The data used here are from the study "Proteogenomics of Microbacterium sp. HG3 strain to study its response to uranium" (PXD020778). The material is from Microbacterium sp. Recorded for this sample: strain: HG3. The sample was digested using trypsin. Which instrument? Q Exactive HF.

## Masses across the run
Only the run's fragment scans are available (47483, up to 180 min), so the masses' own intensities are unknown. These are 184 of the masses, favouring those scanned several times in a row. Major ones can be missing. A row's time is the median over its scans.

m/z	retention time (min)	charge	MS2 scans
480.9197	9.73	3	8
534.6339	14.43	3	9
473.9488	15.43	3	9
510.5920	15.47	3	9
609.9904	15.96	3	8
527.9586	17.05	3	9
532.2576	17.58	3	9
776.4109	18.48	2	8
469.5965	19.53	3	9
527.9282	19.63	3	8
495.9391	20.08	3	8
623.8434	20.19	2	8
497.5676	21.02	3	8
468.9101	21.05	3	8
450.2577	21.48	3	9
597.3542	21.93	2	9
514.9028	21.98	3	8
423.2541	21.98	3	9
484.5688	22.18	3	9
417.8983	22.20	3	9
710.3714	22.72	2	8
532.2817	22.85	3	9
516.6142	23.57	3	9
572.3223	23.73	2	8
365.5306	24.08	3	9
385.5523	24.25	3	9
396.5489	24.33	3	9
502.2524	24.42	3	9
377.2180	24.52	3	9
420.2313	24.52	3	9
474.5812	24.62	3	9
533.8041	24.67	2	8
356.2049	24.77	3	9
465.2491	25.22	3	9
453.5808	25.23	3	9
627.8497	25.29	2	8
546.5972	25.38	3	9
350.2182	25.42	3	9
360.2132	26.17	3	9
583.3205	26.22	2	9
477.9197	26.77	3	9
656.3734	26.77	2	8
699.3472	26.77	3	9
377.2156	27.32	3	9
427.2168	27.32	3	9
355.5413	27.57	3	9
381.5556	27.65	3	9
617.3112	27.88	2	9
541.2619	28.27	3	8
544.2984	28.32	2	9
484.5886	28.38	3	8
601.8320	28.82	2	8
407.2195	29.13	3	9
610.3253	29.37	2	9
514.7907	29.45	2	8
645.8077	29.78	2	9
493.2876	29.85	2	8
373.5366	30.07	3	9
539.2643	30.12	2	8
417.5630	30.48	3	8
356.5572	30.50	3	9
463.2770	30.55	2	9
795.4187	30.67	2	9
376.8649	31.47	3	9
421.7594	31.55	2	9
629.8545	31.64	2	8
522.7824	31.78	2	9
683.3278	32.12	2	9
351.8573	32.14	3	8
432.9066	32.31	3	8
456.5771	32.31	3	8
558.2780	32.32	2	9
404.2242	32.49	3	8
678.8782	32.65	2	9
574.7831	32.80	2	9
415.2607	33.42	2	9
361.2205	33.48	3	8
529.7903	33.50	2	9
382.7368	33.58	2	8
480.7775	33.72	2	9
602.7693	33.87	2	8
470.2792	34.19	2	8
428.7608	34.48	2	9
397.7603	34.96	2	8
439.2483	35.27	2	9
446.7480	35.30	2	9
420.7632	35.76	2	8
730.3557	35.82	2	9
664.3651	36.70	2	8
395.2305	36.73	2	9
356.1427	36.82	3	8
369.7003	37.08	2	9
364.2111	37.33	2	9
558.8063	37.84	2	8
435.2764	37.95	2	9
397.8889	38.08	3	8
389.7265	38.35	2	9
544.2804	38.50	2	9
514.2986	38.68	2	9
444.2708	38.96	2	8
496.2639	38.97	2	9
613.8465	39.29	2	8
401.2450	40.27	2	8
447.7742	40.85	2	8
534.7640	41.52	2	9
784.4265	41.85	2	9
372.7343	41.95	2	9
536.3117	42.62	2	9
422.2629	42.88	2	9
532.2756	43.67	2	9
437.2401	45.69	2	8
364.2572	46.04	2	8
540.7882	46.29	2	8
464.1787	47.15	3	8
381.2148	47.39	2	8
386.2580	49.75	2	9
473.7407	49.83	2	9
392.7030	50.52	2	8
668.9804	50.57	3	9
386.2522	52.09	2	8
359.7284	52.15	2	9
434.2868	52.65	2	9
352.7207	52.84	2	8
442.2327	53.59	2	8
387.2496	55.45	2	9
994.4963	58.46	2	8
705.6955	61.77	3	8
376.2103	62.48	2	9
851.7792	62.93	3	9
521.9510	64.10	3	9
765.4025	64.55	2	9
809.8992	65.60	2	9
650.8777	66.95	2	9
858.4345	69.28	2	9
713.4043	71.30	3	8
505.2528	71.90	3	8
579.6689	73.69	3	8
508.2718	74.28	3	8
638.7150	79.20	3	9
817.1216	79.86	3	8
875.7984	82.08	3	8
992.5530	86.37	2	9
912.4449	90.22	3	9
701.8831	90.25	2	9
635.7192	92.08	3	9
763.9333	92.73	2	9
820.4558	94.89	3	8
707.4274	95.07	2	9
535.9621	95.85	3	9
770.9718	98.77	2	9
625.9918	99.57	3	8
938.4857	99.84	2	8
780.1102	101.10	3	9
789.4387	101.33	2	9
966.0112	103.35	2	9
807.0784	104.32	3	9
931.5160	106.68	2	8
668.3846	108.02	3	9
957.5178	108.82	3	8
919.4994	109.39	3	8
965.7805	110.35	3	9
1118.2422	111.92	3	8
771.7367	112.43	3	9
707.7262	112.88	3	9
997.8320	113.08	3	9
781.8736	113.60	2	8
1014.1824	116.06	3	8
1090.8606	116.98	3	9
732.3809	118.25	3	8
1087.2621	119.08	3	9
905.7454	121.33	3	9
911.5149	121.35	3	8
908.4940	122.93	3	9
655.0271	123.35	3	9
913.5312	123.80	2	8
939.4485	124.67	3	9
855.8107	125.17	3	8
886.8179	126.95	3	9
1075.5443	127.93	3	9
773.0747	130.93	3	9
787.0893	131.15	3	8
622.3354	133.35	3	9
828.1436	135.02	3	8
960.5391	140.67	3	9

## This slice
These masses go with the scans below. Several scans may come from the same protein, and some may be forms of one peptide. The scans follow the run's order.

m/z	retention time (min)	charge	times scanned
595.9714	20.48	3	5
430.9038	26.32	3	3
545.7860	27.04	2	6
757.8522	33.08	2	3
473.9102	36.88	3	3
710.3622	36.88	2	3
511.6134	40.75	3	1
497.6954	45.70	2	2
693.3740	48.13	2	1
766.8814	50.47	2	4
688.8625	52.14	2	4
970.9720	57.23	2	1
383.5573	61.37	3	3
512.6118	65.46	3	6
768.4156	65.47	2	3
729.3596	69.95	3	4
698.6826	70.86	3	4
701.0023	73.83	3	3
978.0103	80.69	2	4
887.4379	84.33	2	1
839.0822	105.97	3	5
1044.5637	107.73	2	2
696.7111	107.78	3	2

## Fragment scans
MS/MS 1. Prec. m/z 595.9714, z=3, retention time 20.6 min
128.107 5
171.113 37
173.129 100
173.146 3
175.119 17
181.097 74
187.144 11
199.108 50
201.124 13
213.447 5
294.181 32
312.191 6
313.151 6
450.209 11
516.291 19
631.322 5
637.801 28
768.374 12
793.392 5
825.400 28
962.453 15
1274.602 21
Peptide: SIPTLPSGAHGHDNNIR
Assignment confidence: very high, 99%
Other candidates: none
Protein: Transcription termination factor Rho (rho, A0A4Y4B8I8, Microbacterium maritypicum)
Peaks accounted for: a2 = 173.129; int PT-H2O = 181.097; int PT = 199.108; int PT-CO = 171.113; int IPT-H2O = 294.181; y7 = 825.400; y12++ = 637.801; y12 = 1274.602; y4 = 516.291; y1 = 175.119; y8 = 962.453; b2 = 201.124; y6 = 768.374; int PSGAH = 450.209; int IPT = 312.191; int PSGA = 313.151; y5 = 631.322; y15++ = 793.392

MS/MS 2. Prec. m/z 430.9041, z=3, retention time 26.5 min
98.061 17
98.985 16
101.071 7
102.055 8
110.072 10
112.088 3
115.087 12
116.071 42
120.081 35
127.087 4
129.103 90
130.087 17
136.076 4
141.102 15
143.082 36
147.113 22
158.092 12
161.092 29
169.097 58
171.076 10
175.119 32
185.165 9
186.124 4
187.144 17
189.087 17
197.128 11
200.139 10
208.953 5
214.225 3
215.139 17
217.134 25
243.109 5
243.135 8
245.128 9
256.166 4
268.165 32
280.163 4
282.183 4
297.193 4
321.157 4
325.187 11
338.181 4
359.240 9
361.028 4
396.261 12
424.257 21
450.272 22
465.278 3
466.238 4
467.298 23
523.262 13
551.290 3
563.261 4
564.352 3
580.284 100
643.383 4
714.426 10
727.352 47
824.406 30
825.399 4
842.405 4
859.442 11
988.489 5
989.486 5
Peptide: AKPAVPFGGQYR
Assignment confidence: very high, 98%
Other candidates: none
Protein: Glucose-1-phosphate adenylyltransferase (glgC, A0ACD4BAA2, Microbacterium maritypicum)
Peaks accounted for: y5 = 580.284; y6 = 727.352; imm. F = 120.081; int PAV = 268.165; y1 = 175.119; y7 = 824.406; b5 = 467.298; b5-NH3 = 450.272; y4 = 523.262; int KPAV = 396.261; y1-NH3 = 158.092; b2 = 200.139; imm. Q = 101.071; int GGQ = 243.109; b3 = 297.193; y2 = 338.181; y2-NH3 = 321.157; imm. Y = 136.076; y3 = 466.238; b3-NH3 = 280.163; y5-NH3 = 563.261; imm. R-NH3 = 112.088; b6 = 564.352

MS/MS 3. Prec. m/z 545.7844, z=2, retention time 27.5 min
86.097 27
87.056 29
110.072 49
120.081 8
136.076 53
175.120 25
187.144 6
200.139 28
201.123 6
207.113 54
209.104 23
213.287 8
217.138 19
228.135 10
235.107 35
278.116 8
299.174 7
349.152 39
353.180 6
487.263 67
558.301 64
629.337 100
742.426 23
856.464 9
Peptide: AYNLAAPASGR
Assignment confidence: very high, 99%
Other candidates: none
Protein: Transcription termination factor Rho (rho, A0A4Y4B8I8, Microbacterium maritypicum)
Peaks accounted for: y7 = 629.337; y5 = 487.263; y6 = 558.301; a2 = 207.113; imm. Y = 136.076; b3 = 349.152; b2 = 235.107; imm. N = 87.056; int NL-CO = 200.139; imm. L/I = 86.097; y1 = 175.120; y8 = 742.426; int NL = 228.135; y9 = 856.464; int YN = 278.116; int NLA = 299.174

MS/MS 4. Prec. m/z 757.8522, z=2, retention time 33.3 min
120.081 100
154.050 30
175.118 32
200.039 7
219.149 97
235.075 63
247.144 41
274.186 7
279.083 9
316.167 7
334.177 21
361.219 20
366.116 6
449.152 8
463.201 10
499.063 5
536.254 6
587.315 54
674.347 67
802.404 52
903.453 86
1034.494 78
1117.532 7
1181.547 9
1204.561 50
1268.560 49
Peptide: FVSM[Oxidation]MTQSPESVR
Assignment confidence: very high, 98%
Other candidates: none
Protein: F0F1 ATP synthase subunit gamma (NMQ05_10725, A0ACD4B256, Microbacterium maritypicum)
Peaks accounted for: imm. F = 120.081; a2 = 219.149; y8 = 903.453; y9 = 1034.494; y6 = 674.347; int SM[Oxidation] = 235.075; y5 = 587.315; y7 = 802.404; y11-CH4SO = 1204.561; y11 = 1268.560; b2 = 247.144; y1 = 175.118; b3 = 334.177; y3 = 361.219; b4-H2O = 463.201; int M[Oxidation]M = 279.083; y2 = 274.186; y10-CH4SO = 1117.532; b3-H2O = 316.167; int SM[Oxidation]M = 366.116

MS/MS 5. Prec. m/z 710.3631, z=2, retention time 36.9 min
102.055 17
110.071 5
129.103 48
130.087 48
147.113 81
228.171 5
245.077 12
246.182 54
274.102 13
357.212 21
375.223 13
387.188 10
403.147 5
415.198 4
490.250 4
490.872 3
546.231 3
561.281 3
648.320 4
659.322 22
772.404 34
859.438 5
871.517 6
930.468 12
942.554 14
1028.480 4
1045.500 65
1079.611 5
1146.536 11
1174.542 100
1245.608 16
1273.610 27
Peptide: REEMLLSADEVK
Assignment confidence: very high, 99%
Other candidates: none
Protein: Transcription termination factor Rho (rho, A0A4Y4B8I8, Microbacterium maritypicum)
Peaks accounted for: b10 = 1174.542; y1 = 147.113; b9 = 1045.500; y2 = 246.182; y1-H2O = 129.103; y1-NH3 = 130.087; b6 = 772.404; b11 = 1273.610; b5 = 659.322; y3-H2O = 357.212; imm. E = 102.055; y11-H2O = 1245.608; int SAD = 274.102; y3 = 375.223; int DE = 245.077; b8 = 930.468; int LSAD = 387.188; int SADE = 403.147; b7 = 859.438; y2-H2O = 228.171; y6 = 648.320; y4 = 490.250; b3 = 415.198; b9-NH3 = 1028.480; y5 = 561.281; b4 = 546.231

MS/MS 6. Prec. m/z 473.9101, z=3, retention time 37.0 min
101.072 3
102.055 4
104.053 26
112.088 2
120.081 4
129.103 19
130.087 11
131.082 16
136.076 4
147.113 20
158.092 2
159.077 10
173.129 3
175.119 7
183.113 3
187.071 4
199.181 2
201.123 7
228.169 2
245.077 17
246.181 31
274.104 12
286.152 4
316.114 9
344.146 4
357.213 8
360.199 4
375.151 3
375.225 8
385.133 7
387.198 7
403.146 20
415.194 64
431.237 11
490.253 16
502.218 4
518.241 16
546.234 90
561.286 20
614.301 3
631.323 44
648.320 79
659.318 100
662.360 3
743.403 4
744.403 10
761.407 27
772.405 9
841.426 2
The same neutral mass as scan 5, in a different charge state and at about the same time. The peaks in common include that scan's b5, b6, y1, y2, y3, y4, y5 and y6.
Peptide: REEMLLSADEVK
Assignment confidence: very high, 99%
Other candidates: none
Protein: Transcription termination factor Rho (rho, A0A4Y4B8I8, Microbacterium maritypicum)
Peaks accounted for: b5 = 659.318; b4 = 546.234; y6 = 648.320; b3 = 415.194; a5 = 631.323; y2 = 246.181; y7 = 761.407; imm. M = 104.053; y5 = 561.286; int SADE = 403.146; y1 = 147.113; y1-H2O = 129.103; int DE = 245.077; int SA-CO = 131.082; a4 = 518.241; y4 = 490.253; int SAD = 274.104; y1-NH3 = 130.087; int SA = 159.077; a6 = 744.403; b6 = 772.405; int ADE = 316.114; y3-H2O = 357.213; y3 = 375.225; int LS = 201.123; a3 = 387.198; b2 = 286.152; imm. E = 102.055; int DEV = 344.146; int AD = 187.071; int LS-H2O = 183.113; int LS-CO = 173.129; b7-H2O = 841.426; y2-H2O = 228.169; imm. R-NH3 = 112.088

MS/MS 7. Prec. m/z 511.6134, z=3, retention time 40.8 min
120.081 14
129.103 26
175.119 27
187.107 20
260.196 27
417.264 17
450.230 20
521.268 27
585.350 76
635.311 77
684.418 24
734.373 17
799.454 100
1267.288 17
Peptide: RIFPAVDVNASSTR
Assignment confidence: very high, 99%
Other candidates: none
Protein: Transcription termination factor Rho (rho, A0A4Y4B8I8, Microbacterium maritypicum)
Peaks accounted for: b7 = 799.454; y6 = 635.311; b5 = 585.350; y1 = 175.119; y5 = 521.268; b6 = 684.418; y4 = 450.230; b3 = 417.264; y7 = 734.373; imm. F = 120.081

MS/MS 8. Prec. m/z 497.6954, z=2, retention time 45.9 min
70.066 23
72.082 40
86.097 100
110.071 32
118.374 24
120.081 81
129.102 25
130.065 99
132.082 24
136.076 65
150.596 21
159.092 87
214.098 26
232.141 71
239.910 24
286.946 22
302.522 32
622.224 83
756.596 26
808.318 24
Peptide: no confident match

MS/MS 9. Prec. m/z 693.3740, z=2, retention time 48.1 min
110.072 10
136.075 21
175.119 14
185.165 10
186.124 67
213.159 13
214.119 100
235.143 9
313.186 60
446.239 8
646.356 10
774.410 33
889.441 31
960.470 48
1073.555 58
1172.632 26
Peptide: NVVLADGATVGVDR
Assignment confidence: very high, 99%
Other candidates: none
Protein: Glucose-1-phosphate adenylyltransferase (glgC, A0ACD4BAA2, Microbacterium maritypicum)
Peaks accounted for: b2 = 214.119; a2 = 186.124; b3 = 313.186; y11 = 1073.555; y10 = 960.470; y8 = 774.410; y9 = 889.441; y12 = 1172.632; y1 = 175.119; int VL = 213.159; int VL-CO = 185.165; y6 = 646.356; y4 = 446.239

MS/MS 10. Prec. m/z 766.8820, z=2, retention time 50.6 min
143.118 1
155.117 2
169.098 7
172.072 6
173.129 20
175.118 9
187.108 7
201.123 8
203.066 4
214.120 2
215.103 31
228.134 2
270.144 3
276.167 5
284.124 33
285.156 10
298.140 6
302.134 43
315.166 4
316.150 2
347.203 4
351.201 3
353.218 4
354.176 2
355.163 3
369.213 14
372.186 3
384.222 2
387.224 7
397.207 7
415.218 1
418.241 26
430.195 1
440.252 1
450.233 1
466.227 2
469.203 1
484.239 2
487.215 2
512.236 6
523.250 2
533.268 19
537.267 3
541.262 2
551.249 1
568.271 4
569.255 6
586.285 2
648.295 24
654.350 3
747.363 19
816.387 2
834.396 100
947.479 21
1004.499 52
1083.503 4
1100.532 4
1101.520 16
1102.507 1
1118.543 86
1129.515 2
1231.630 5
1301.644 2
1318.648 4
Peptide: VDSINGLSVDDAATR
Assignment confidence: very high, 99%
Other candidates: none
Protein: Transcription termination factor Rho (rho, A0A4Y4B8I8, Microbacterium maritypicum)
Peaks accounted for: y8 = 834.396; y11 = 1118.543; y10 = 1004.499; b3 = 302.134; b3-H2O = 284.124; b2 = 215.103; y4 = 418.241; y6 = 648.295; y9 = 947.479; int SI-CO = 173.129; y7 = 747.363; y5 = 533.268; y11-NH3 = 1101.520; int ING = 285.156; y1 = 175.118; int SI = 201.123; a4 = 387.224; a2 = 187.108; b4-H2O = 397.207; int DSI-H2O = 298.140; b6-NH3 = 569.255; int NG = 172.072; b5-NH3 = 512.236; y12 = 1231.630; y2 = 276.167; y11-H2O = 1100.532; int DS = 203.066; int SIN = 315.166; y13 = 1318.648; b6-H2O = 568.271; y3 = 347.203; int SING = 372.186; b6 = 586.285; int IN = 228.134; int DSI = 316.150; y8-H2O = 816.387; y13-NH3 = 1301.644; int DSIN = 430.195; b4 = 415.218

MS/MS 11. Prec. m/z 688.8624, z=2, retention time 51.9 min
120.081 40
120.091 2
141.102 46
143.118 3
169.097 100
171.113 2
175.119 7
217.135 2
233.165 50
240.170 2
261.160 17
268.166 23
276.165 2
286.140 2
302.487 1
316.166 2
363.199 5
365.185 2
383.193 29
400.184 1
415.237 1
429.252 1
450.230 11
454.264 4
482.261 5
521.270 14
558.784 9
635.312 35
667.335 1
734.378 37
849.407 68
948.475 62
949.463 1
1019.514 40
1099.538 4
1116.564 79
Relative to scan 7, this peptide measures about 156.11 Da lighter. Shared peaks include scan 7's y1, y4, y5, y6 and y7. Moved by the same mass: that scan's b3 to 261.160 (b2 here), b5 to 429.252 (b4 here).
Peptide: IFPAVDVNASSTR
Assignment confidence: very high, 99%
Other candidates: none
Protein: Transcription termination factor Rho (rho, A0A4Y4B8I8, Microbacterium maritypicum)
Peaks accounted for: int PA = 169.097; y11 = 1116.564; y8 = 849.407; y9 = 948.475; a2 = 233.165; int PA-CO = 141.102; y10 = 1019.514; imm. F = 120.081; y7 = 734.378; y6 = 635.312; int PAVD = 383.193; int PAV = 268.166; b2 = 261.160; y5 = 521.270; y4 = 450.230; y11++ = 558.784; y1 = 175.119; int PAVDV = 482.261; y3 = 363.199; y11-NH3 = 1099.538; int AV-CO = 143.118; int AV = 171.113; int AVD = 286.140; int FPA = 316.166; y2 = 276.165; b4 = 429.252; int FPAV = 415.237; int DVNA = 400.184

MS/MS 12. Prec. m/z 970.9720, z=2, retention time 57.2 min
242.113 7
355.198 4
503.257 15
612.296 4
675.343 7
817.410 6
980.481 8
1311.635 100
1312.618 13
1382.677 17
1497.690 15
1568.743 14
Peptide: ATSLADAPYAYAATAPSGSR
Assignment confidence: high, 90%
Other candidates: none
Peaks accounted for: y13 = 1311.635; y14 = 1382.677; y5 = 503.257; y15 = 1497.690; y16 = 1568.743; y10 = 980.481; y7 = 675.343; b3-H2O = 242.113; y9 = 817.410; b7-H2O = 612.296; b4-H2O = 355.198

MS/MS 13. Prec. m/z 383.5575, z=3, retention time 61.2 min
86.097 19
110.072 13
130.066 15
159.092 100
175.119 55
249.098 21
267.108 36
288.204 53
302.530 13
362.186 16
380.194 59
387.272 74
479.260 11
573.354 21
Peptide: EHLVPWVLR
Assignment confidence: very high, 99%
Other candidates: none
Protein: SGNH/GDSL hydrolase family protein (F6W70_08090, A0AAD3ZZT0, Microbacterium maritypicum)
Peaks accounted for: imm. W = 159.092; y3 = 387.272; b3 = 380.194; y1 = 175.119; y2 = 288.204; b2 = 267.108; b2-H2O = 249.098; y4 = 573.354; imm. L/I = 86.097; b3-H2O = 362.186; imm. H = 110.072; b4 = 479.260

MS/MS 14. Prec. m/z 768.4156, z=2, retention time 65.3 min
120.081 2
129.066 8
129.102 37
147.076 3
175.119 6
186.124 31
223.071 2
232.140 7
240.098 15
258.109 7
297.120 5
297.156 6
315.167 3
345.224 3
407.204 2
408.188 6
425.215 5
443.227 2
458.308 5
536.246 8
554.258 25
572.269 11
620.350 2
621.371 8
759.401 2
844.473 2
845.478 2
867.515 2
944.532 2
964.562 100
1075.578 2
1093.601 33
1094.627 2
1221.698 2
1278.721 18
Peptide: EQGKEPVFYLIGR
Assignment confidence: very high, 99%
Other candidates: none
Protein: F0F1 ATP synthase subunit gamma (NMQ05_10725, A0ACD4B256, Microbacterium maritypicum)
Peaks accounted for: y8 = 964.562; y9 = 1093.601; int GK = 186.124; b5-H2O = 554.258; y11 = 1278.721; b2-H2O = 240.098; b5 = 572.269; y5 = 621.371; b2 = 258.109; y2 = 232.140; y1 = 175.119; int GKE-H2O = 297.156; b4-H2O = 425.215; y4 = 458.308; b3-H2O = 297.120; y3 = 345.224; int GKE = 315.167; y7 = 867.515; y10 = 1221.698; imm. F = 120.081; b4 = 443.227

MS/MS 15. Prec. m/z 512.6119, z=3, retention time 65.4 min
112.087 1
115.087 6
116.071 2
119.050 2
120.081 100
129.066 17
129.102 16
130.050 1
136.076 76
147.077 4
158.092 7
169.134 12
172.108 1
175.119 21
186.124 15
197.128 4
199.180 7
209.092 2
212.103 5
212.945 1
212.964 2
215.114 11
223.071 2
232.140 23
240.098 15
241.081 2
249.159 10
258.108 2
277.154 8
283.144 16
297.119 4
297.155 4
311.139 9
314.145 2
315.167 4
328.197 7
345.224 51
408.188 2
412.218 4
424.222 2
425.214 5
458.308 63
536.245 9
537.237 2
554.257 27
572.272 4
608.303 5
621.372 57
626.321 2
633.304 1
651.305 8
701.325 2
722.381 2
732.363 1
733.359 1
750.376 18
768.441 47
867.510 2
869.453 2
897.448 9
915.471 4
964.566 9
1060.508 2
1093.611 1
Same neutral mass as scan 14, in a different charge state and at about the same time. Shared peaks include that scan's y1, y2, y3, y4, y5, y7, y8 and y9.
Peptide: EQGKEPVFYLIGR
Assignment confidence: very high, 99%
Other candidates: none
Protein: F0F1 ATP synthase subunit gamma (NMQ05_10725, A0ACD4B256, Microbacterium maritypicum)
Peaks accounted for: imm. F = 120.081; imm. Y = 136.076; y4 = 458.308; y5 = 621.372; y3 = 345.224; y6 = 768.441; b5-H2O = 554.257; y2 = 232.140; y1 = 175.119; b7-H2O = 750.376; int FY-CO = 283.144; b2-H2O = 240.098; int GK = 186.124; int PV-CO = 169.134; y2-NH3 = 215.114; int YL-CO = 249.159; y8 = 964.566; int FY = 311.139; b8-H2O = 897.448; int YL = 277.154; b6-H2O = 651.305; y1-NH3 = 158.092; y3-NH3 = 328.197; b4-H2O = 425.214; b3-H2O = 297.119; int PV = 197.128; b5 = 572.272; int GKEP = 412.218; int GKE = 315.167; int GKE-H2O = 297.155; int FYL = 424.222; b2 = 258.108; b9-H2O = 1060.508; y7 = 867.510; b2-NH3 = 241.081; imm. R-NH3 = 112.087; y9 = 1093.611

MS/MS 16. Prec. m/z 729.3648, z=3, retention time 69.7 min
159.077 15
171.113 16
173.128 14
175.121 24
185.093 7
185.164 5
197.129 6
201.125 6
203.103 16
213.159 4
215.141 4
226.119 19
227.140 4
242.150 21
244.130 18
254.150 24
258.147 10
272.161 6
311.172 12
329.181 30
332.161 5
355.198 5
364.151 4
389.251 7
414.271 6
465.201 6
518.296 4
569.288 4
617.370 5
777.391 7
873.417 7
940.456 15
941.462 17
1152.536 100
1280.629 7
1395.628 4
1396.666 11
Peptide: ASLGITTFDKPDYC[Carbamidomethyl]VETLR
Assignment confidence: very high, 99%
Other candidates: none
Peaks accounted for: y9 = 1152.536; b4 = 329.181; b3-H2O = 254.150; y1 = 175.121; int DK = 244.130; y7 13C = 941.462; int TT = 203.103; int LG = 171.113; b2 = 159.077; y7 = 940.456; int SL-CO = 173.128; b4-H2O = 311.172; int SLG = 258.147; y3 = 389.251; y6 = 777.391; int TT-H2O = 185.093; y10 = 1280.629; b3 = 272.161; int IT-H2O = 197.129; int TTFD = 465.201; int SL = 201.125; y5 = 617.370; y4 = 518.296; int TFD = 364.151; int IT = 215.141

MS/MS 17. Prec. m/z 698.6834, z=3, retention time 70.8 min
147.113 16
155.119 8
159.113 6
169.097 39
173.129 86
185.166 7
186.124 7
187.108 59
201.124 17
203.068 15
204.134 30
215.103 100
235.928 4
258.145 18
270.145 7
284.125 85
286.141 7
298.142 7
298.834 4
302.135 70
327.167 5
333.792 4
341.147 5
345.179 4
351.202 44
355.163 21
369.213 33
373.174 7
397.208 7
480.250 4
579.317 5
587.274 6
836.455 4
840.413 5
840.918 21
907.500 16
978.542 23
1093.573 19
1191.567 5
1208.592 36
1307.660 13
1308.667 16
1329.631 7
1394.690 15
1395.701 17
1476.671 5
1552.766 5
Peptide: VDSIN[Deamidated]GLSVDDAATRVEFGK
Assignment confidence: high, 90%
Other candidates: none
Protein: Transcription termination factor Rho (rho, A0A4Y4B8I8, Microbacterium maritypicum)
Peaks accounted for: b2 = 215.103; int SI-CO = 173.129; b3-H2O = 284.125; b3 = 302.135; a2 = 187.108; y3 = 351.202; y11 = 1208.592; y2 = 204.134; y9 = 978.542; y10 = 1093.573; int GLS = 258.145; int SI = 201.124; y13 13C = 1395.701; y1 = 147.113; y12 13C = 1308.667; y8 = 907.500; y13 = 1394.690; int DS = 203.068; y12 = 1307.660; int IN[Deamidated]G = 286.141; int SIN[Deamidated]G = 373.174; b4-H2O = 397.208; y2-H2O = 186.124; b6 = 587.274; y16++ = 840.413; y11-NH3 = 1191.567; y5 = 579.317; y7 = 836.455; y4 = 480.250

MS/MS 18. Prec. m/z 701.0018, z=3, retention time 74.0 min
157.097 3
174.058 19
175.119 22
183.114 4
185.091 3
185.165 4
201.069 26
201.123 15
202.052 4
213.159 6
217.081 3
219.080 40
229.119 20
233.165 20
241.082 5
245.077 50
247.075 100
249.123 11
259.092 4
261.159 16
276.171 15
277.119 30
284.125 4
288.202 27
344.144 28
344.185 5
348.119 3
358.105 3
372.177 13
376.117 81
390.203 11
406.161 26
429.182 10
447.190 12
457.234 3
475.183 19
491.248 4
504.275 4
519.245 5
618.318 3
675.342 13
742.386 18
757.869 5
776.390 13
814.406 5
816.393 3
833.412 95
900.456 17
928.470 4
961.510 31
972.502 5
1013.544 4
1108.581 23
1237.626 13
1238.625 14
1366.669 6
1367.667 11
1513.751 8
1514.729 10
Peptide: MDEVIFEEFKGTGNSELR
Assignment confidence: very high, 99%
Other candidates: none
Protein: Transcription termination factor Rho (rho, A0A4Y4B8I8, Microbacterium maritypicum)
Peaks accounted for: b2 = 247.075; y8 = 833.412; b3 = 376.117; int DE = 245.077; a2 = 219.080; y9 = 961.510; int FE = 277.119; int DEV = 344.144; y2 = 288.202; int FEE = 406.161; y10 = 1108.581; y1 = 175.119; int EV = 229.119; int IF-CO = 233.165; b4 = 475.183; int IF = 261.159; int FK = 276.171; int EV-CO = 201.123; y11 13C = 1238.625; y7 = 776.390; y6 = 675.342; y11 = 1237.626; a4 = 447.190; int FE-CO = 249.123; int IFE = 390.203; y13 = 1513.751; y12 = 1366.669; int VI = 213.159; int IFEE = 519.245; int EE-H2O = 241.082; int VI-CO = 185.165; int EE = 259.092; y4 = 504.275; a3 = 348.119; y8-NH3 = 816.393; int SE = 217.081; y5 = 618.318; b3-H2O = 358.105

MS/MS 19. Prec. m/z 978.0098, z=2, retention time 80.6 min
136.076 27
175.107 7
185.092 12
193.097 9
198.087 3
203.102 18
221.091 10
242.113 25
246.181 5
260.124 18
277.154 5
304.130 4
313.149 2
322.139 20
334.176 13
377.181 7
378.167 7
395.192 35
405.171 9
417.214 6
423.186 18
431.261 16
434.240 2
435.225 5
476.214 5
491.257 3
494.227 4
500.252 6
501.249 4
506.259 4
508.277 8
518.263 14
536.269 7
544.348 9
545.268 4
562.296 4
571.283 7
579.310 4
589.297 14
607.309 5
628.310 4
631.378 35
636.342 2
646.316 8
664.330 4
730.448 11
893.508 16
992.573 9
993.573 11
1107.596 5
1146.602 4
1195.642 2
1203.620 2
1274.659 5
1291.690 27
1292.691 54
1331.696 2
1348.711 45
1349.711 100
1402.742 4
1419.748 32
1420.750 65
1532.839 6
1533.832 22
Peptide: TTGYLAGPSDVYVSLGQVK
Assignment confidence: very high, 99%
Other candidates: none
Protein: Transcription termination factor Rho (rho, A0A4Y4B8I8, Microbacterium maritypicum)
Peaks accounted for: y13 = 1348.711; a4 = 395.192; y6 = 631.378; y14 = 1419.748; imm. Y = 136.076; y12 = 1291.690; b3-H2O = 242.113; int TGY = 322.139; b2 = 203.102; b4 = 423.186; b3 = 260.124; y4 = 431.261; y8 = 893.508; b6-H2O = 589.297; b5-H2O = 518.263; int GYL = 334.176; b2-H2O = 185.092; y7 = 730.448; int GY = 221.091; int GY-CO = 193.097; y9 = 992.573; y5 = 544.348; a5 = 508.277; b7-H2O = 646.316; a2 = 175.107; b5 = 536.269; int DVY = 378.167; y15 = 1532.839; int TGYL = 435.225; int YL = 277.154; y12-NH3 = 1274.659; y2 = 246.181; y10 = 1107.596; b6 = 607.309; a6 = 579.310; int TGY-H2O = 304.130; b7 = 664.330; y13-NH3 = 1331.696; int AGPS = 313.149

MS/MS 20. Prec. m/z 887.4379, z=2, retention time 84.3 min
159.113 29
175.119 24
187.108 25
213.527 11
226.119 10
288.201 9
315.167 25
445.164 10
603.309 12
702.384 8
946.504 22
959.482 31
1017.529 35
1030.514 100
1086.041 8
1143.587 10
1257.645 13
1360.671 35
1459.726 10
Peptide: SVSDQNIAEQVADELR
Assignment confidence: very high, 99%
Other candidates: none
Protein: GntR family transcriptional regulator (NMQ05_00865, A0ACD4B6S4, Microbacterium maritypicum)
Peaks accounted for: y9 = 1030.514; y8 = 959.482; a2 = 159.113; b2 = 187.108; y1 = 175.119; y11 = 1257.645; y5 = 603.309; int SDQN = 445.164; y10 = 1143.587; y2 = 288.201; y6 = 702.384

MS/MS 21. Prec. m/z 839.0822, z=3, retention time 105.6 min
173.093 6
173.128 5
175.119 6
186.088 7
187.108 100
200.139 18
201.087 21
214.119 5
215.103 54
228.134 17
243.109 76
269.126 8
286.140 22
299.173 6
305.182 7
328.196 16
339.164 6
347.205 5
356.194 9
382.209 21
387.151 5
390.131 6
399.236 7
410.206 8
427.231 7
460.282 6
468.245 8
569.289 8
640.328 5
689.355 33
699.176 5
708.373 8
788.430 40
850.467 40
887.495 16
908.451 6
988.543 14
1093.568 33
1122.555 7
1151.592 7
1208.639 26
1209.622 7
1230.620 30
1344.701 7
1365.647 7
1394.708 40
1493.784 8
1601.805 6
Peptide: GANLAMEEVDAAIHGWPLATYGTK
Assignment confidence: high, 90%
Other candidates: none
Peaks accounted for: b3 = 243.109; y8 = 850.467; y10 = 1093.568; y11 = 1230.620; int VDA = 286.140; a4 = 328.196; b4 = 356.194; b5-NH3 = 410.206; y4 = 468.245; y5 = 569.289; y3 = 305.182; a5 = 399.236; b5 = 427.231; int ANL = 299.173; int MEE = 390.131; b4-NH3 = 339.164; y6 = 640.328

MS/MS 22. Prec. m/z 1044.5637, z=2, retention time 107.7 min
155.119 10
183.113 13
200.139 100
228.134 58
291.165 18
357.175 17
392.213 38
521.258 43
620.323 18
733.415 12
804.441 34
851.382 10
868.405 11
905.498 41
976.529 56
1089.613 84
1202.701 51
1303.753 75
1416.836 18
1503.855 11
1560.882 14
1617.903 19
Peptide: NIENGGSLTILATALVETGSK
Assignment confidence: very high, 99%
Other candidates: none
Protein: Transcription termination factor Rho (rho, A0A4Y4B8I8, Microbacterium maritypicum)
Peaks accounted for: a2 = 200.139; y11 = 1089.613; y13 = 1303.753; b2 = 228.134; y10 = 976.529; y12 = 1202.701; y5 = 521.258; y9 = 905.498; y4 = 392.213; y8 = 804.441; y17 = 1617.903; y6 = 620.323; y14 = 1416.836; y3 = 291.165; b3 = 357.175; y16 = 1560.882; y7 = 733.415; y15 = 1503.855; b9-H2O = 868.405

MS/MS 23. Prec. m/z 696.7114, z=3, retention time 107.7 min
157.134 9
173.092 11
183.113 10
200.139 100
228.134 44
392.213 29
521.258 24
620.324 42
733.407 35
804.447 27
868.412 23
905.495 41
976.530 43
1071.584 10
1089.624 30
Same neutral mass as scan 22, in a different charge state and at about the same time. The peaks in common include that scan's y4, y5, y6, y7, y8, y9, y10 and y11.
Peptide: NIENGGSLTILATALVETGSK
Assignment confidence: high, 90%
Other candidates: none
Protein: Transcription termination factor Rho (rho, A0A4Y4B8I8, Microbacterium maritypicum)
Peaks accounted for: a2 = 200.139; b2 = 228.134; y10 = 976.530; y6 = 620.324; y9 = 905.495; y7 = 733.407; y11 = 1089.624; y4 = 392.213; y8 = 804.447; y5 = 521.258; b9-H2O = 868.412; int AT = 173.092

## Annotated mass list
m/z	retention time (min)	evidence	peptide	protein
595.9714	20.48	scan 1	SIPTLPSGAHGHDNNIR	rho
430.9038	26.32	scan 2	AKPAVPFGGQYR	glgC
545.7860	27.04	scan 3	AYNLAAPASGR	rho
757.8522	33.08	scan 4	FVSM[Oxidation]MTQSPESVR	F0F1 ATP synthase subunit gamma (A0ACD4B256)
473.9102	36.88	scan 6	REEMLLSADEVK	rho
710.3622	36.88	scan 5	REEMLLSADEVK	rho
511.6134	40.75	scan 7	RIFPAVDVNASSTR	rho
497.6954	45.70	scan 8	no label	-
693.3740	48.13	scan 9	NVVLADGATVGVDR	glgC
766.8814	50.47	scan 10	VDSINGLSVDDAATR	rho
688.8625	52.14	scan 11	IFPAVDVNASSTR	rho
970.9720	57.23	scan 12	ATSLADAPYAYAATAPSGSR	-
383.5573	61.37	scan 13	EHLVPWVLR	SGNH/GDSL hydrolase family protein (A0AAD3ZZT0)
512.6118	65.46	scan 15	EQGKEPVFYLIGR	F0F1 ATP synthase subunit gamma (A0ACD4B256)
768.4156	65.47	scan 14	EQGKEPVFYLIGR	F0F1 ATP synthase subunit gamma (A0ACD4B256)
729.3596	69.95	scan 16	ASLGITTFDKPDYC[Carbamidomethyl]VETLR	-
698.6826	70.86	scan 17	VDSIN[Deamidated]GLSVDDAATRVEFGK	rho
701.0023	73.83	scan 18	MDEVIFEEFKGTGNSELR	rho
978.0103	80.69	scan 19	TTGYLAGPSDVYVSLGQVK	rho
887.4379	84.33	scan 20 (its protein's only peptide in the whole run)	SVSDQNIAEQVADELR	GntR family transcriptional regulator (A0ACD4B6S4) (rests on one peptide)
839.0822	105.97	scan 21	GANLAMEEVDAAIHGWPLATYGTK	-
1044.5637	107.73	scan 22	NIENGGSLTILATALVETGSK	rho
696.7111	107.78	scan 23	NIENGGSLTILATALVETGSK	rho

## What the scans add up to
- Scans 1, 3, 5, 6, 7, 10, 11, 17, 18, 19, 22 and 23: 10 peptides of Transcription termination factor Rho (rho, A0A4Y4B8I8, Microbacterium maritypicum). These scans cover residues 268-286, 320-339, 474-484, 507-545, 554-579 and 620-636 of its 636 residues.
- Scans 2 and 9: 2 peptides of Glucose-1-phosphate adenylyltransferase (glgC, A0ACD4BAA2, Microbacterium maritypicum). These scans cover residues 28-39 and 374-387 of its 413 residues.
- Scans 4, 14 and 15: 2 peptides of F0F1 ATP synthase subunit gamma (NMQ05_10725, A0ACD4B256, Microbacterium maritypicum). These scans cover residues 109-121 and 180-192 of its 298 residues.